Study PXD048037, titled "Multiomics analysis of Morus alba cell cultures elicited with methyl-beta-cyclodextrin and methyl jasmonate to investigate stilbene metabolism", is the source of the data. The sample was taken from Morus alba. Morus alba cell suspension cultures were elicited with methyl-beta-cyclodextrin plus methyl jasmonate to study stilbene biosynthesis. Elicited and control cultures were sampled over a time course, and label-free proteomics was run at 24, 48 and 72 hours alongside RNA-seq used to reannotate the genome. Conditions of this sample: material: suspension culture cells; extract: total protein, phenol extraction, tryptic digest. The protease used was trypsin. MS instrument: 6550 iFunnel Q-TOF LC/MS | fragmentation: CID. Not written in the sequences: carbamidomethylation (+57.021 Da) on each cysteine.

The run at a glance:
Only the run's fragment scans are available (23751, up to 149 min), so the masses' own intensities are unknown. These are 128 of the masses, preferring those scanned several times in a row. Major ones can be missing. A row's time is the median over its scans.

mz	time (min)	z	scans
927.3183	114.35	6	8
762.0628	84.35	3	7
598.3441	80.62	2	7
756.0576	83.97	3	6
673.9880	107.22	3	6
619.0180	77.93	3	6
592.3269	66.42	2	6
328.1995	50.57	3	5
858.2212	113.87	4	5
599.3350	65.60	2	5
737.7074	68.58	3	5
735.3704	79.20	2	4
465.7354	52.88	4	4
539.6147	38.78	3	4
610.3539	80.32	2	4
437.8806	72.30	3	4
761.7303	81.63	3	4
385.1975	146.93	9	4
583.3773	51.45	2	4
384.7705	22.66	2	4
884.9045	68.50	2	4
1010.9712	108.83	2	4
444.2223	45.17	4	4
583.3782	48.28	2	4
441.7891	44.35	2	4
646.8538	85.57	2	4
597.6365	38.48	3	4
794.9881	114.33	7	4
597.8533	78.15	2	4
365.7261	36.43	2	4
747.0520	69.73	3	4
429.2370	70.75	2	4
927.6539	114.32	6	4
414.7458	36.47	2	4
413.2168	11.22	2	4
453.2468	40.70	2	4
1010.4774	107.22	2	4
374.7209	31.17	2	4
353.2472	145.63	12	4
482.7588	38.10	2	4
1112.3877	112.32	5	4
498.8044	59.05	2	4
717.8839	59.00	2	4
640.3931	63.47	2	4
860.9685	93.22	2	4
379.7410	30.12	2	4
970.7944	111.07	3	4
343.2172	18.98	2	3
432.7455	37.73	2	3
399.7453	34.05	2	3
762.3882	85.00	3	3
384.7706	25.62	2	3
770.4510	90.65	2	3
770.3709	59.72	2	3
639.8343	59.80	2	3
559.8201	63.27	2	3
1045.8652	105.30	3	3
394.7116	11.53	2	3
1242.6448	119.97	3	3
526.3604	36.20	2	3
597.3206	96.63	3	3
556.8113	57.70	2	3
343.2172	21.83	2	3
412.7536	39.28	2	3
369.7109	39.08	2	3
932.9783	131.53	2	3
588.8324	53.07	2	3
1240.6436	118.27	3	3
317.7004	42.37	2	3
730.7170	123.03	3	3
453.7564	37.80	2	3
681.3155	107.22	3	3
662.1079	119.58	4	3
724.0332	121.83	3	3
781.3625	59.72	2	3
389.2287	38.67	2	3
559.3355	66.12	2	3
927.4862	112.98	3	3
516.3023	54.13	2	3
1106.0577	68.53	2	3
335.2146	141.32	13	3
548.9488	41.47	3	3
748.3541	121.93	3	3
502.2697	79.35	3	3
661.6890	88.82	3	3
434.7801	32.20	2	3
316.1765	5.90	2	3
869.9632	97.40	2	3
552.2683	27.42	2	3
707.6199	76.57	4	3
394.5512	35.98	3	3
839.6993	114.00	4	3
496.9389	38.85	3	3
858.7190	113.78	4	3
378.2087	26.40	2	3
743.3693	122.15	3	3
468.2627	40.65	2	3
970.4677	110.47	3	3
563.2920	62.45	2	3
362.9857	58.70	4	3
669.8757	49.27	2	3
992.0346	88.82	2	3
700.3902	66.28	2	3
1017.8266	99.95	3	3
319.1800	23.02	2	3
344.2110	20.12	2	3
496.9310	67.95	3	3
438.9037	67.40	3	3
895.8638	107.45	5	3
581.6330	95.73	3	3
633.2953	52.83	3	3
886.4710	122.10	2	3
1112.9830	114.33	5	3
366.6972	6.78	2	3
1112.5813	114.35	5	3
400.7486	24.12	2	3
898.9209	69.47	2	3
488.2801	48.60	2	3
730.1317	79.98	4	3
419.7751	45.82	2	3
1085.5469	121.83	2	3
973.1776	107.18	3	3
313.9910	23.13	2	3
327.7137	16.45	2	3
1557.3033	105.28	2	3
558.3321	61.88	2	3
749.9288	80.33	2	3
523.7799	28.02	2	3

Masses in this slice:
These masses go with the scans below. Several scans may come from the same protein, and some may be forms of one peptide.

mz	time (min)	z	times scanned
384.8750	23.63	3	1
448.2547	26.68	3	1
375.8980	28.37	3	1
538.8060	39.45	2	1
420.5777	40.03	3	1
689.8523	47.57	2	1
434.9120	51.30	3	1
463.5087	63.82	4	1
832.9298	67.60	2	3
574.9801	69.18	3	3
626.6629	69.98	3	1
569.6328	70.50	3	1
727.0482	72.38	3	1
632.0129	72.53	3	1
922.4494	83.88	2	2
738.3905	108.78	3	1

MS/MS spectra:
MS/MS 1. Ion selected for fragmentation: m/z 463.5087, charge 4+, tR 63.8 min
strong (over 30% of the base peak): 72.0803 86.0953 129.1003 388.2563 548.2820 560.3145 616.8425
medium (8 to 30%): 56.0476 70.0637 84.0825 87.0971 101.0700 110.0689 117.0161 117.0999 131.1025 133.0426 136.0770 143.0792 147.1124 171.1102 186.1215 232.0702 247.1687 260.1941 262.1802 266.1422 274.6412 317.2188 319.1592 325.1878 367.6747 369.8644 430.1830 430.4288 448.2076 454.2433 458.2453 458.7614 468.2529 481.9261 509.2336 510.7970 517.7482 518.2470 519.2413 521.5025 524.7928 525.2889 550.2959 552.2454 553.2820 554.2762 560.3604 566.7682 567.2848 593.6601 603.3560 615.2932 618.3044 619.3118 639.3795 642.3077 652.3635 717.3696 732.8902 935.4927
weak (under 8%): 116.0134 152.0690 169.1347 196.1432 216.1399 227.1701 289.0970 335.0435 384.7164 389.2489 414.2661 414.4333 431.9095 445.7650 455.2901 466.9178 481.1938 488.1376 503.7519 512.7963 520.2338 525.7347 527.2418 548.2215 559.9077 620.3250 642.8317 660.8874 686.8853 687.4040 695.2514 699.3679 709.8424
Likeliest peptide: KIVNLDDHIALACAGLK
Chance of being right: 99%
Interpreted peaks: 72.0803 = V immonium, 86.0953 = L/I immonium, 87.0971 = L/I immonium isotope, 110.0689 = H immonium, 129.1003 = y1-H2O, 133.0426 = C(cam) immonium, 147.1124 = y1, 171.1102 = int GL, 186.1215 = y4-NH3++, 260.1941 = y2, 274.6412 = y5++, 289.0970 = int CAG, 317.2188 = y3, 388.2563 = y4, 455.2901 = b4, 458.7614 = y9++, 468.2529 = b8++, 524.7928 = b9++, 548.2820 = y5, 560.3145 = b10++, 616.8425 = b11++, 619.3118 = y6, 642.3077 = y12++, 652.3635 = b12++, 935.4927 = b8

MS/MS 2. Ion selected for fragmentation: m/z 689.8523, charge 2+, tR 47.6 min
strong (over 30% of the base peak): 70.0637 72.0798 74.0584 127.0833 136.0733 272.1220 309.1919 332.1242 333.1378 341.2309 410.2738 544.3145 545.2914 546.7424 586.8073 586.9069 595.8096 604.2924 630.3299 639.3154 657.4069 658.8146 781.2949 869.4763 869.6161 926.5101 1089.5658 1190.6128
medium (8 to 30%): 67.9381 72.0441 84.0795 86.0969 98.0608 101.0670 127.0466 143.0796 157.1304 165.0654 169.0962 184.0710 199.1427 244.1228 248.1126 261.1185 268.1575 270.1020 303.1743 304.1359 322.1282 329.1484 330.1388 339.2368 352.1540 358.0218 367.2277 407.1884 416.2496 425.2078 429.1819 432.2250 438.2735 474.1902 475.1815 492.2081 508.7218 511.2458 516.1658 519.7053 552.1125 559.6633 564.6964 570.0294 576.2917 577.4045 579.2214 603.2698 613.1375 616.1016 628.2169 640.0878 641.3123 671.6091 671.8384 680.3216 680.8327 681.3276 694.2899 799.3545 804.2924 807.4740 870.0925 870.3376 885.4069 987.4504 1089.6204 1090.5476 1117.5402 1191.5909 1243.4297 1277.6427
Likeliest peptide: TSTYGPDIQQLR
Chance of being right: 99%
Interpreted peaks: 70.0637 = P immonium, 74.0584 = T immonium, 86.0969 = L/I immonium, 136.0733 = Y immonium, 272.1220 = b3-H2O, 492.2081 = b5-H2O, 544.3145 = y4, 545.2914 = y9++, 586.8073 = y10-H2O++, 595.8096 = y10++, 630.3299 = y11-H2O++, 639.3154 = y11++, 657.4069 = y5, 681.3276 = precursor-NH3++, 869.4763 = y7, 926.5101 = y8, 1089.5658 = y9, 1190.6128 = y10, 1277.6427 = y11

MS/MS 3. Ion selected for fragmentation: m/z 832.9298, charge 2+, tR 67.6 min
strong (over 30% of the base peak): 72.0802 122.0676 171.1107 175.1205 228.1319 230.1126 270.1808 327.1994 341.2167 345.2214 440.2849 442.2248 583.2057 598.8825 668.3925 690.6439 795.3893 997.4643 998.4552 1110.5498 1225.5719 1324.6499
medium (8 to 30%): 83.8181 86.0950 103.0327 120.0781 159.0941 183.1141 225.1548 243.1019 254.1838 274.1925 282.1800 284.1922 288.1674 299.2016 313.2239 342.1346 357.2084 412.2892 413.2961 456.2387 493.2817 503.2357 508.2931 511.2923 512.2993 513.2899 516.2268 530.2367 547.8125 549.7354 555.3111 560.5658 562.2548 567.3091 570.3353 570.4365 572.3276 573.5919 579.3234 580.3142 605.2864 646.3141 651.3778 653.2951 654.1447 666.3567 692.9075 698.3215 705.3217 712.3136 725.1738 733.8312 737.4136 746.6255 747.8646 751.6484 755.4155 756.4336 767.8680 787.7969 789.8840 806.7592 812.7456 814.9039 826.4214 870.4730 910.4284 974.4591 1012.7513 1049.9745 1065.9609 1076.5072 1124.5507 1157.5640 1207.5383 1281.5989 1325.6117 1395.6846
Likeliest peptide: IGVAVDLSDESAYAVR
Chance of being right: 99%
Interpreted peaks: 72.0802 = V immonium, 86.0950 = L/I immonium, 171.1107 = b2, 175.1205 = y1, 228.1319 = int GVA, 270.1808 = b3, 274.1925 = y2, 313.2239 = a4, 327.1994 = int GVAV, 341.2167 = b4, 345.2214 = y3, 412.2892 = a5, 440.2849 = b5, 508.2931 = y4, 555.3111 = b6, 579.3234 = y5, 666.3567 = y6, 668.3925 = b7, 737.4136 = b8-H2O, 747.8646 = y14++, 755.4155 = b8, 767.8680 = y15-NH3++, 795.3893 = y7, 870.4730 = b9, 910.4284 = y8, 997.4643 = y9, 1110.5498 = y10, 1157.5640 = b12, 1207.5383 = y11-H2O, 1225.5719 = y11, 1324.6499 = y12, 1395.6846 = y13

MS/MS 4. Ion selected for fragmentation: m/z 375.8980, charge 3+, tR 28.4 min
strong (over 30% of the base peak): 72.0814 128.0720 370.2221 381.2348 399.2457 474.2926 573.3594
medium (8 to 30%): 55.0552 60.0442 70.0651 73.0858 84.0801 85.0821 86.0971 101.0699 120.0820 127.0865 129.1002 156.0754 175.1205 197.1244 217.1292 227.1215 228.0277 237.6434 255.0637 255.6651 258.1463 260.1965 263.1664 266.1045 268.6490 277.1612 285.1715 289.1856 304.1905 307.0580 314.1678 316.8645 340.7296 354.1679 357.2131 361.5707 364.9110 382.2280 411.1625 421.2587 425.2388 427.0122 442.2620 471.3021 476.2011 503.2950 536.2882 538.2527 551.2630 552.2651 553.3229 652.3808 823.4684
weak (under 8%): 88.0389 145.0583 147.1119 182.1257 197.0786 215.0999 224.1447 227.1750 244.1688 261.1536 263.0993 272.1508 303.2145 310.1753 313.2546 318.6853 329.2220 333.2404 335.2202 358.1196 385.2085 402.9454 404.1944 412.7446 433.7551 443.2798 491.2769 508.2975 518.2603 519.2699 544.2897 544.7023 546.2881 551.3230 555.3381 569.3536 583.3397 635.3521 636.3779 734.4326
Likeliest peptide: RQPK(carb)VVDIK
Chance of being right: 85%
Other candidates: another sequence or form (15%)
Interpreted peaks: 70.0651 = P immonium, 72.0814 = V immonium, 73.0858 = V immonium isotope, 84.0801 = K-NH3 immonium, 86.0971 = L/I immonium, 88.0389 = D immonium, 101.0699 = Q immonium, 129.1002 = y1-H2O, 147.1119 = y1, 260.1965 = y2, 268.6490 = b4-NH3++, 277.1612 = b4++, 285.1715 = b2, 314.1678 = int VVD, 357.2131 = y3-H2O, 370.2221 = precursor-NH3+++, 412.7446 = y7-NH3++, 421.2587 = y7++, 425.2388 = b7-NH3++, 474.2926 = y4, 536.2882 = b4-NH3, 553.3229 = b4, 573.3594 = y5, 635.3521 = b5-NH3, 652.3808 = b5, 734.4326 = b6-NH3

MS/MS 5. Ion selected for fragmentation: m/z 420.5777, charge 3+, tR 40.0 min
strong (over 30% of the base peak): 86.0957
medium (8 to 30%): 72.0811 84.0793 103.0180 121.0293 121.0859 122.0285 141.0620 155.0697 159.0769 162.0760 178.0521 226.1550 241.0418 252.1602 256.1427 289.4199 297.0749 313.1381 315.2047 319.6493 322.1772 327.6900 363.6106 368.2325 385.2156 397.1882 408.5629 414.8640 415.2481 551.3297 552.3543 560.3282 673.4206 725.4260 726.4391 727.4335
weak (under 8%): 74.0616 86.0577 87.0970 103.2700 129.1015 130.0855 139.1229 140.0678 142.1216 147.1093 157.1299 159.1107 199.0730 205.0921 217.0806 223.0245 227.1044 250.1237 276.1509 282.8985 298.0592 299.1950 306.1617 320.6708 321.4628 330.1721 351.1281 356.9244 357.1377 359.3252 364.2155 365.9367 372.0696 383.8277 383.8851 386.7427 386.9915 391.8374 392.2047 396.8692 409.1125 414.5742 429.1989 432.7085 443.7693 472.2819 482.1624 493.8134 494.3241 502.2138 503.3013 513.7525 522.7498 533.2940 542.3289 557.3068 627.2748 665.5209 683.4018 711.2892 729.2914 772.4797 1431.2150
Likeliest peptide: GTDTIVLGVEKK
Chance of being right: 98%
Interpreted peaks: 72.0811 = V immonium, 84.0793 = K-NH3 immonium, 86.0957 = L/I immonium, 129.1015 = y1-H2O, 130.0855 = y1-NH3, 147.1093 = y1, 159.0769 = b2, 252.1602 = y4++, 357.1377 = b4-H2O, 386.7427 = y7++, 414.5742 = precursor-H2O+++, 493.8134 = y9++, 542.3289 = y5-H2O, 551.3297 = y10++, 557.3068 = b11++, 560.3282 = y5, 673.4206 = y6, 772.4797 = y7

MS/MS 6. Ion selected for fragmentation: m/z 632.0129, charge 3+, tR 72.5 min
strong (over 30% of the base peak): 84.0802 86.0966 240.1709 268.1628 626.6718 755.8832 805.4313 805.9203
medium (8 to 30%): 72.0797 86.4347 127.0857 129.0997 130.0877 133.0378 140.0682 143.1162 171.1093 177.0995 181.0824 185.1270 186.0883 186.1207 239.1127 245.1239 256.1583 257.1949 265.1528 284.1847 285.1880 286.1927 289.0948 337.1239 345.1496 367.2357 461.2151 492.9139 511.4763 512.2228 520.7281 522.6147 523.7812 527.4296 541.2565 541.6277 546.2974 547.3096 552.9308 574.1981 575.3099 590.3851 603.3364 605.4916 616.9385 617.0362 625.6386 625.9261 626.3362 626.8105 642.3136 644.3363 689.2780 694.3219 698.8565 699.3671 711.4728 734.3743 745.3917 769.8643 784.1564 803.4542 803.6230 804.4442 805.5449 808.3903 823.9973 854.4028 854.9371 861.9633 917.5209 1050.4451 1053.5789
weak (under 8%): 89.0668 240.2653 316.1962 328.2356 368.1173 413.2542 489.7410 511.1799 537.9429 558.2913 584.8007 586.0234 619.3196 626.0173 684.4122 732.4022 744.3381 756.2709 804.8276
Compared with scan 1, the neutral mass is about 43.01 Da heavier. The peaks in common include that scan's y6 and y12++. Shifted by that mass, divided by the ion's charge: that scan's b9++ to 546.2974.
Likeliest peptide: K(carb)IVNLDDHIALACAGLK
Chance of being right: 90%
Interpreted peaks: 72.0797 = V immonium, 84.0802 = K-NH3 immonium, 86.0966 = L/I immonium, 129.0997 = y1-H2O, 130.0877 = y1-NH3, 186.1207 = y4-NH3++, 257.1949 = a2, 268.1628 = b2-NH3, 285.1880 = b2, 289.0948 = int CAG, 367.2357 = b3-NH3, 368.1173 = int DDH, 489.7410 = b8++, 546.2974 = b9++, 584.8007 = y11++, 619.3196 = y6, 626.0173 = precursor-H2O+++, 626.3362 = precursor-NH3+++, 642.3136 = y12++, 698.8565 = y13++, 732.4022 = y7, 745.3917 = b13-NH3++, 755.8832 = y14++, 803.4542 = y8, 805.4313 = y15++, 861.9633 = y16++, 1053.5789 = y10

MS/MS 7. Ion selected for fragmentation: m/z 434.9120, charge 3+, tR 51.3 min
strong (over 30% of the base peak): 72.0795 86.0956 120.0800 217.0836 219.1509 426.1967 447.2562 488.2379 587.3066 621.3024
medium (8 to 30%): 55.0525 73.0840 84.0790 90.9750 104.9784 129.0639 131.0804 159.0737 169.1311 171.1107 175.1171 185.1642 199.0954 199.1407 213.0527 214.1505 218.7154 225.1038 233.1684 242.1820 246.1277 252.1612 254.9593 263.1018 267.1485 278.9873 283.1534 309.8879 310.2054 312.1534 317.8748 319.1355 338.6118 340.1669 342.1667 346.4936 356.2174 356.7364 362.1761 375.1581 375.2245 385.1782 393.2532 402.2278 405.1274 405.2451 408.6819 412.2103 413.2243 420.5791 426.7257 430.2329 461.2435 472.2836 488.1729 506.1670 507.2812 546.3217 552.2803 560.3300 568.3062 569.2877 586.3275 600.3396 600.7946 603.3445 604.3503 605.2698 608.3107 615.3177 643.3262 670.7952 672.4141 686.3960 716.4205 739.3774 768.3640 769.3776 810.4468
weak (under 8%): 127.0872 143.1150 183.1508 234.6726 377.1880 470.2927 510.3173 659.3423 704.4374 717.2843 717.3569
Compared with scan 5, the neutral mass is about 43.00 Da heavier. Shared peaks include scan 5's b2. Shifted by that mass: scan 5's y5 to 603.3445, y6 to 716.4205.
Likeliest peptide: GTDTIVLGVEKK(carb)
Chance of being right: 75%
Other candidates: GTDTIVLGVEK(carb)K (15%)
Localization is not certain.
Interpreted peaks for the leading candidate: 72.0795 = V immonium, 73.0840 = V immonium isotope, 86.0956 = L/I immonium, 131.0804 = a2, 159.0737 = b2, 375.1581 = b4, 430.2329 = y3-NH3, 447.2562 = y3, 488.2379 = b5, 546.3217 = y4, 569.2877 = b6-H2O, 586.3275 = y5-NH3, 587.3066 = b6, 603.3445 = y5, 716.4205 = y6

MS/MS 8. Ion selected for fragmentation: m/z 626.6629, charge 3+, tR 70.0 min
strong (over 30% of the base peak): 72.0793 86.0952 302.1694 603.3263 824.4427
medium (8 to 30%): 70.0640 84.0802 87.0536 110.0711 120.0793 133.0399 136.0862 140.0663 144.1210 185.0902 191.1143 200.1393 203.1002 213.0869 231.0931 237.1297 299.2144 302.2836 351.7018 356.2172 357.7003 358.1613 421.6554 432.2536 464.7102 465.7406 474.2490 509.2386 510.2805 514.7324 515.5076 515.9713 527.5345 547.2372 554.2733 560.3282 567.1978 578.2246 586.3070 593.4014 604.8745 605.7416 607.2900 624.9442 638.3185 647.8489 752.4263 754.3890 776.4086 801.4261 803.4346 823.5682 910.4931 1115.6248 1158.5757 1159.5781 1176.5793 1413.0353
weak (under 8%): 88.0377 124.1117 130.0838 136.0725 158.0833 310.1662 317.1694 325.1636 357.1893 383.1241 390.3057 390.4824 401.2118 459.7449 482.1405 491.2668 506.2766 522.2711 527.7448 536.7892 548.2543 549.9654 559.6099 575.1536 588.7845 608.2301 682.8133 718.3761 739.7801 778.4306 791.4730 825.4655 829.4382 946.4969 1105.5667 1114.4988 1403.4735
Likeliest peptide: ETPAAHVIELDVPGMKK(carb)
Chance of being right: 30%
Other candidates: ETPAAHVIELDVPGMK(carb)K (10%); another sequence or form (60%)
Localization is not certain.
Interpreted peaks for the leading candidate: 70.0640 = P immonium, 72.0793 = V immonium, 84.0802 = K-NH3 immonium, 86.0952 = L/I immonium, 88.0377 = D immonium, 110.0711 = H immonium, 203.1002 = a2, 213.0869 = b2-H2O, 231.0931 = b2, 302.1694 = y5++, 351.7018 = y6++, 356.2172 = int IEL, 358.1613 = int ELD, 401.2118 = b8-H2O++, 465.7406 = b9-H2O++, 506.2766 = y4, 522.2711 = b10-H2O++, 549.9654 = y15+++, 586.3070 = y5-NH3, 603.3263 = y5, 607.2900 = b6, 801.4261 = b8-H2O, 824.4427 = y15++, 1158.5757 = b11-H2O, 1176.5793 = b11

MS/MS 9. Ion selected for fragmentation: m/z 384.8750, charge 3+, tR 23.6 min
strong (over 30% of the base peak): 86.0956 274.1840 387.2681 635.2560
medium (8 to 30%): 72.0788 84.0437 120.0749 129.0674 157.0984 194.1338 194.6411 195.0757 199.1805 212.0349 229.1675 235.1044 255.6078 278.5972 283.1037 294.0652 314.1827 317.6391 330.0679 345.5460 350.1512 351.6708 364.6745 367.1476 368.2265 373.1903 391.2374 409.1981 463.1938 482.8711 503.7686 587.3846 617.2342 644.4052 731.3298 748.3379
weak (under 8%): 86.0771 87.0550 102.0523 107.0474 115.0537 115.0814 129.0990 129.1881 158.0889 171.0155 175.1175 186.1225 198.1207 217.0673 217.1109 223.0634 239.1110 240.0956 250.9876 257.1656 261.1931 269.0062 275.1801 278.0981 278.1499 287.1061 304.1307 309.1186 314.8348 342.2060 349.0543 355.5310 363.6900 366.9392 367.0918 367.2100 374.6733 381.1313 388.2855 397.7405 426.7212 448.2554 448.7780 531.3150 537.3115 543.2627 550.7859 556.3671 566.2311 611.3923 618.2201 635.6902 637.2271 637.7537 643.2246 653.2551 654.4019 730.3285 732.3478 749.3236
Likeliest peptide: EQNHGSLLVR
Chance of being right: 99%
Interpreted peaks: 72.0788 = V immonium, 84.0437 = E-H2O immonium, 86.0956 = L/I immonium, 87.0550 = N immonium, 102.0523 = a1, 158.0889 = y1-NH3, 175.1175 = y1, 240.0956 = b2-H2O, 274.1840 = y2, 374.6733 = b7-H2O++, 387.2681 = y3, 391.2374 = y7++, 448.2554 = y8++, 503.7686 = y9-NH3++, 566.2311 = b5, 587.3846 = y5, 635.2560 = b6-H2O, 644.4052 = y6, 653.2551 = b6, 748.3379 = b7-H2O, 749.3236 = b7-NH3

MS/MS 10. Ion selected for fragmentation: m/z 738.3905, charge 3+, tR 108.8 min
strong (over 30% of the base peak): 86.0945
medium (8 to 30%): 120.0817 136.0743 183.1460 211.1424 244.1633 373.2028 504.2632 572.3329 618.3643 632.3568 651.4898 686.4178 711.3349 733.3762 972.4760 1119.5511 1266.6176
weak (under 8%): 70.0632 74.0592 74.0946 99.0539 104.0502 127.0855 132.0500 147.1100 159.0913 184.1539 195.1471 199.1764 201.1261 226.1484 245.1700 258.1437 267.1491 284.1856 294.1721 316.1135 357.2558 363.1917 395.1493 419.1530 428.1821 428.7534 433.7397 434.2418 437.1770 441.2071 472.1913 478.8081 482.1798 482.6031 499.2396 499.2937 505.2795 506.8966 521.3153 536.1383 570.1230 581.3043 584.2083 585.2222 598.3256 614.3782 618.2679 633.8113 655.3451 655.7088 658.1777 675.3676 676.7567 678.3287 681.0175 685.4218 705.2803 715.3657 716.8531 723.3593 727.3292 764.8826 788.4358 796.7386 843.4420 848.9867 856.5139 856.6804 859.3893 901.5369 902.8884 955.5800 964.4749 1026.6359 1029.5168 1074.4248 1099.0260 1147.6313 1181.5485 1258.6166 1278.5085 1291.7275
Likeliest peptide: GWETENVEEIAVK(carb)ISQLPK
Chance of being right: 75%
Other candidates: another sequence or form (25%)
Interpreted peaks: 70.0632 = P immonium, 74.0592 = y1++, 86.0945 = L/I immonium, 147.1100 = y1, 159.0913 = W immonium, 244.1633 = y2, 428.7534 = y7++, 572.3329 = y5, 585.2222 = b5-H2O, 685.4218 = y6, 856.5139 = y7, 955.5800 = y8, 1026.6359 = y9, 1074.4248 = b9

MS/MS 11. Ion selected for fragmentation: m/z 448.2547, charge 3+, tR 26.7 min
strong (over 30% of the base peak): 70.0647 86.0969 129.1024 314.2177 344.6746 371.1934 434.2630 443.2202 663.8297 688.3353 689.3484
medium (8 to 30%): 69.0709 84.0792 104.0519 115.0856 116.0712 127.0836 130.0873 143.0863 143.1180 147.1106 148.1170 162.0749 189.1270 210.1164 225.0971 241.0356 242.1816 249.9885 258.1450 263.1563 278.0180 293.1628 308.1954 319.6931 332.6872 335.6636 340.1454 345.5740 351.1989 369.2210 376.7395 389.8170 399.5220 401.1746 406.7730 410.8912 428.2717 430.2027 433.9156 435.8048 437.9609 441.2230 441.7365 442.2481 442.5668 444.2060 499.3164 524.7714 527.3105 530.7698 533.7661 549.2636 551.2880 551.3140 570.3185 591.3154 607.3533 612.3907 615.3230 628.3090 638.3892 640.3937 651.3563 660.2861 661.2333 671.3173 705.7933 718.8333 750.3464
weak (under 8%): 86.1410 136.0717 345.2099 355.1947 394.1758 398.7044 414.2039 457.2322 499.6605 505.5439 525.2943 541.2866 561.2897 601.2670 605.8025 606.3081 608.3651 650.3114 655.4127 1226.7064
Likeliest peptide: unidentified

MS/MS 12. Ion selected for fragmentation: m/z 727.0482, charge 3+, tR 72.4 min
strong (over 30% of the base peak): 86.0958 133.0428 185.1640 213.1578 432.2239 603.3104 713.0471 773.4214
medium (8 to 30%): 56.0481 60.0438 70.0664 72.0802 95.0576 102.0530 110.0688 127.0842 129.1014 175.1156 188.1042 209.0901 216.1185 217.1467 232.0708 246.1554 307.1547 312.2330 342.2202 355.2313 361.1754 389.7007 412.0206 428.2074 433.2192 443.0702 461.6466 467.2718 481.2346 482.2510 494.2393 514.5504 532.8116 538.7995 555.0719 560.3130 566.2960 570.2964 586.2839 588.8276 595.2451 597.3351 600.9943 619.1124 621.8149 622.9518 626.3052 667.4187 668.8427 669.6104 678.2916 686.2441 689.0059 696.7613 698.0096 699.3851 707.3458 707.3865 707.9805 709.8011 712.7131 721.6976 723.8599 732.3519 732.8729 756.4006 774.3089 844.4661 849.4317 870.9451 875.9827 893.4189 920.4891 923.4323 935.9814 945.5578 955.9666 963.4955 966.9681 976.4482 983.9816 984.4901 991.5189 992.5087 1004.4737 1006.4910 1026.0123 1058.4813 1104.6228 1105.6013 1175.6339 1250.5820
Likeliest peptide: IVNLDDHIALACAGLK(carb)ADAR
Chance of being right: 90%
Interpreted peaks: 72.0802 = V immonium, 86.0958 = L/I immonium, 110.0688 = H immonium, 133.0428 = C(cam) immonium, 175.1156 = y1, 185.1640 = a2, 213.1578 = b2, 246.1554 = y2, 432.2239 = y4, 494.2393 = y9-NH3++, 586.2839 = y5-NH3, 603.3104 = y5, 621.8149 = y12-NH3++, 699.3851 = y6-NH3, 723.8599 = b14-NH3++, 756.4006 = y7-NH3, 773.4214 = y7, 844.4661 = y8, 920.4891 = b8, 983.9816 = y18++, 984.4901 = y18++ isotope, 991.5189 = b9, 1104.6228 = b10, 1175.6339 = b11

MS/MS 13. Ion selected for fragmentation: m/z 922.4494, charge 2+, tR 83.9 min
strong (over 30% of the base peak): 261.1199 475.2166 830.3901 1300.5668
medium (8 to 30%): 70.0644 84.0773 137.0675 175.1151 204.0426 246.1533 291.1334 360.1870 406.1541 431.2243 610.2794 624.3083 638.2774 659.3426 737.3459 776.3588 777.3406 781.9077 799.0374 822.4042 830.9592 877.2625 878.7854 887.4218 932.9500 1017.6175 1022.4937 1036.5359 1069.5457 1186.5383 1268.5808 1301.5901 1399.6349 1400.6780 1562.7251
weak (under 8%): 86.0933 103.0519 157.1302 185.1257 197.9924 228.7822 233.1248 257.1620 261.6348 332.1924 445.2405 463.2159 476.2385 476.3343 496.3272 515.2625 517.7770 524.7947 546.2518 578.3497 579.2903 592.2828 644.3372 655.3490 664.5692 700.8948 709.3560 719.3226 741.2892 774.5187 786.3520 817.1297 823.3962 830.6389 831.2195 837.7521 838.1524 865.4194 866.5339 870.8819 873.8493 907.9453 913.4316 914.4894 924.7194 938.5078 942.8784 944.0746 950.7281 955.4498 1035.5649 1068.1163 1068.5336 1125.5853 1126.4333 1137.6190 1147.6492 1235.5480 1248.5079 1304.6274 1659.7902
Likeliest peptide: ALPYVDYVFGNETEAR
Chance of being right: 99%
Interpreted peaks: 70.0644 = P immonium, 86.0933 = L/I immonium, 157.1302 = a2, 175.1151 = y1, 185.1257 = b2, 246.1533 = y2, 360.1870 = int PYV, 445.2405 = b4, 475.2166 = int PYVD, 476.2385 = y4, 638.2774 = int PYVDY, 659.3426 = b6, 719.3226 = y6, 737.3459 = int PYVDYV, 776.3588 = y7, 822.4042 = b7, 830.3901 = y14++, 913.4316 = precursor-H2O++, 1022.4937 = y9, 1068.5336 = b9, 1300.5668 = y11, 1399.6349 = y12, 1562.7251 = y13, 1659.7902 = y14

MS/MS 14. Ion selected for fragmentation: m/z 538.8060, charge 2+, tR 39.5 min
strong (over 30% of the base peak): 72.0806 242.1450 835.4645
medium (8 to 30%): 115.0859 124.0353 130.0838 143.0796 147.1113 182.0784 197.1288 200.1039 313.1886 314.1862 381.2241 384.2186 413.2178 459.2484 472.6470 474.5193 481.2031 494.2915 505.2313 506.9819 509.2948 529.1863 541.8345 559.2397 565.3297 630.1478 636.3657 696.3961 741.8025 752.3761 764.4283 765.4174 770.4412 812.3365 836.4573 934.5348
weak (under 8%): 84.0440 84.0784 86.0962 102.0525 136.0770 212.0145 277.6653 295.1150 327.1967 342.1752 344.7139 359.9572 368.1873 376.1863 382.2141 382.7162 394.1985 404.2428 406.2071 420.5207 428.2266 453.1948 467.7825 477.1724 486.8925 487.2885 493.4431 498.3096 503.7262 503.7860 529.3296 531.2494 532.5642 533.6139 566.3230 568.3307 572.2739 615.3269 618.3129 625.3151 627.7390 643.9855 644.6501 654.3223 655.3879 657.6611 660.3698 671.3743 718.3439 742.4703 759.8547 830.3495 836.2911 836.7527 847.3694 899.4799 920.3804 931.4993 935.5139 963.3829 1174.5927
Likeliest peptide: AAVAQAALAYK
Chance of being right: 99%
Interpreted peaks: 72.0806 = V immonium, 84.0440 = Q-NH3 immonium, 86.0962 = L/I immonium, 115.0859 = a2, 130.0838 = y1-NH3, 136.0770 = Y immonium, 143.0796 = b2, 147.1113 = y1, 242.1450 = b3, 313.1886 = b4, 342.1752 = int AQAA, 382.7162 = y7++, 384.2186 = int QAAL, 459.2484 = y9-NH3++, 494.2915 = y4, 565.3297 = y5, 636.3657 = y6, 696.3961 = b8, 764.4283 = y7, 835.4645 = y8, 934.5348 = y9

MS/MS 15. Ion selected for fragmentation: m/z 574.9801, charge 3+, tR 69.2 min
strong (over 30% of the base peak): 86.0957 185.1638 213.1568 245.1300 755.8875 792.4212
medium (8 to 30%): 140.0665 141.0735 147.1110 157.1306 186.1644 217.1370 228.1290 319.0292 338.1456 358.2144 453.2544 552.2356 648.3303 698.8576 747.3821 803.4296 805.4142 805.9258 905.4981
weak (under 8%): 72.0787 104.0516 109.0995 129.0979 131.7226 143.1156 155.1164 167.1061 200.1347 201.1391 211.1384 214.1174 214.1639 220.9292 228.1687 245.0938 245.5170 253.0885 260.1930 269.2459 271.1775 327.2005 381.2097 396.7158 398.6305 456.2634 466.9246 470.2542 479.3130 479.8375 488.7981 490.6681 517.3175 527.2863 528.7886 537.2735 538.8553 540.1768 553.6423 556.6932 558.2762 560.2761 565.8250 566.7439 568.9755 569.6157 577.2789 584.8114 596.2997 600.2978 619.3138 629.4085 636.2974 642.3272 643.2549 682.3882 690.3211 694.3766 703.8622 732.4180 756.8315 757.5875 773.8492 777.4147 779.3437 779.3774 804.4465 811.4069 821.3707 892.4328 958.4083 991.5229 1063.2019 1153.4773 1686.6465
Relative to scan 1, this peptide measures about 128.09 Da lighter. Recurring here: that scan's y1, y2 and y6. Shifted by that mass: scan 1's b4 to 327.2005 (b3 here).
Likeliest peptide: IVNLDDHIALACAGLK
Chance of being right: 99%
Interpreted peaks: 72.0787 = V immonium, 86.0957 = L/I immonium, 147.1110 = y1, 185.1638 = a2, 213.1568 = b2, 214.1174 = int VN, 260.1930 = y2, 327.2005 = b3, 527.2863 = y10++, 568.9755 = precursor-H2O+++, 584.8114 = y11++, 619.3138 = y6, 642.3272 = y12++, 698.8576 = y13++, 703.8622 = b13++, 732.4180 = y7, 747.3821 = y14-NH3++, 755.8875 = y14++, 803.4296 = y8, 805.4142 = y15++, 991.5229 = b9

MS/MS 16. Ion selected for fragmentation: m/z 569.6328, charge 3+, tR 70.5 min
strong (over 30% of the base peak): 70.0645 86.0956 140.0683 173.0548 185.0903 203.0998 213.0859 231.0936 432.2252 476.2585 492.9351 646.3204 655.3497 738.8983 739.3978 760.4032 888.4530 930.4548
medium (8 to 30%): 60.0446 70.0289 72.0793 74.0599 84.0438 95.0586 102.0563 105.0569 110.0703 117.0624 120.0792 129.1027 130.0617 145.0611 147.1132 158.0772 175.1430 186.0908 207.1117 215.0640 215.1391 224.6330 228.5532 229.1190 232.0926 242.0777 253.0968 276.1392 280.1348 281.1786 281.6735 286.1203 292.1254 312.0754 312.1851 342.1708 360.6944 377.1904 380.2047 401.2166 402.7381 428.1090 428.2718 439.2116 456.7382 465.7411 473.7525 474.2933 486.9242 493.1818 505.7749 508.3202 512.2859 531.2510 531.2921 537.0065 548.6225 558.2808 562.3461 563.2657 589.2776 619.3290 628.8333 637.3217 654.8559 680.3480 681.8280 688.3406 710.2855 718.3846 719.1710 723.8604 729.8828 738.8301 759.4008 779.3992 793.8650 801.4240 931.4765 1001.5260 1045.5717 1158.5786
Likeliest peptide: ETPAAHVIELDVPGMK
Chance of being right: 99%
Interpreted peaks: 70.0645 = P immonium, 72.0793 = V immonium, 74.0599 = y1++, 84.0438 = E-H2O immonium, 86.0956 = L/I immonium, 102.0563 = a1, 110.0703 = H immonium, 129.1027 = y1-H2O, 147.1132 = y1, 203.0998 = a2, 213.0859 = b2-H2O, 229.1190 = int LD, 231.0936 = b2, 286.1203 = int PGM, 377.1904 = int PAAH, 380.2047 = y7++, 401.2166 = b8-H2O++, 432.2252 = y4, 465.7411 = b9-H2O++, 476.2585 = int PAAHV, 492.9351 = y14+++, 531.2921 = y5, 589.2776 = b6-H2O, 619.3290 = y11++, 646.3204 = y6, 654.8559 = y12++, 688.3406 = b7-H2O, 729.8828 = y14-H2O++, 738.8983 = y14++, 739.3978 = y14++ isotope, 759.4008 = y7, 801.4240 = b8-H2O, 888.4530 = y8, 930.4548 = b9-H2O, 1001.5260 = y9, 1158.5786 = b11-H2O

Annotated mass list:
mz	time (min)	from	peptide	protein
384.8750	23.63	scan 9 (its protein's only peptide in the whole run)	EQNHGSLLVR	Serine/arginine-rich splicing factor 12 (W9SPT4) (rests on one peptide)
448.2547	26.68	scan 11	unassigned	-
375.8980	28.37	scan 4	RQPK(carb)VVDIK	SHSP domain-containing protein (W9QR81)
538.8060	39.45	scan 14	AAVAQAALAYK	Uncharacterized protein (W9QU78)
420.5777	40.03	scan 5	GTDTIVLGVEKK	Proteasome subunit alpha type (W9SKJ6)
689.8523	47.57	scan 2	TSTYGPDIQQLR	Maltase (W9RFL8)
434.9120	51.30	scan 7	GTDTIVLGVEKK(carb) (site uncertain)	Proteasome subunit alpha type (W9SKJ6)
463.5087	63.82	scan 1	KIVNLDDHIALACAGLK	Proteasome subunit alpha type (W9SKJ6)
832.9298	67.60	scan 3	IGVAVDLSDESAYAVR	UspA domain-containing protein (W9SF43)
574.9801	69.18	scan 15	IVNLDDHIALACAGLK	Proteasome subunit alpha type (W9SKJ6)
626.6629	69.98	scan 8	ETPAAHVIELDVPGMKK(carb) (only a guess)	SHSP domain-containing protein (W9QR81), if the peptide is right
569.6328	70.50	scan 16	ETPAAHVIELDVPGMK	SHSP domain-containing protein (W9QR81)
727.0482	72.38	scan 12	IVNLDDHIALACAGLK(carb)ADAR	Proteasome subunit alpha type (W9SKJ6)
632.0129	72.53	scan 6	K(carb)IVNLDDHIALACAGLK	Proteasome subunit alpha type (W9SKJ6)
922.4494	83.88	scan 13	ALPYVDYVFGNETEAR	Adenosine kinase (W9SI26)
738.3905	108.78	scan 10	GWETENVEEIAVK(carb)ISQLPK (uncertain)	Adenosine kinase (W9SI26), if the peptide is right

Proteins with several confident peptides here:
- Scans 1, 5, 6, 7, 12 and 15: 4 peptides of Proteasome subunit alpha type (L484_026660, W9SKJ6, Morus notabilis). These scans cover residues 38-49 and 62-82 of its 239 residues.
- Scans 4 and 16: 2 peptides of SHSP domain-containing protein (L484_016474, W9QR81, Morus notabilis). These scans cover residues 76-91 and 170-178 of its 194 residues. Scan 8 may belong here too.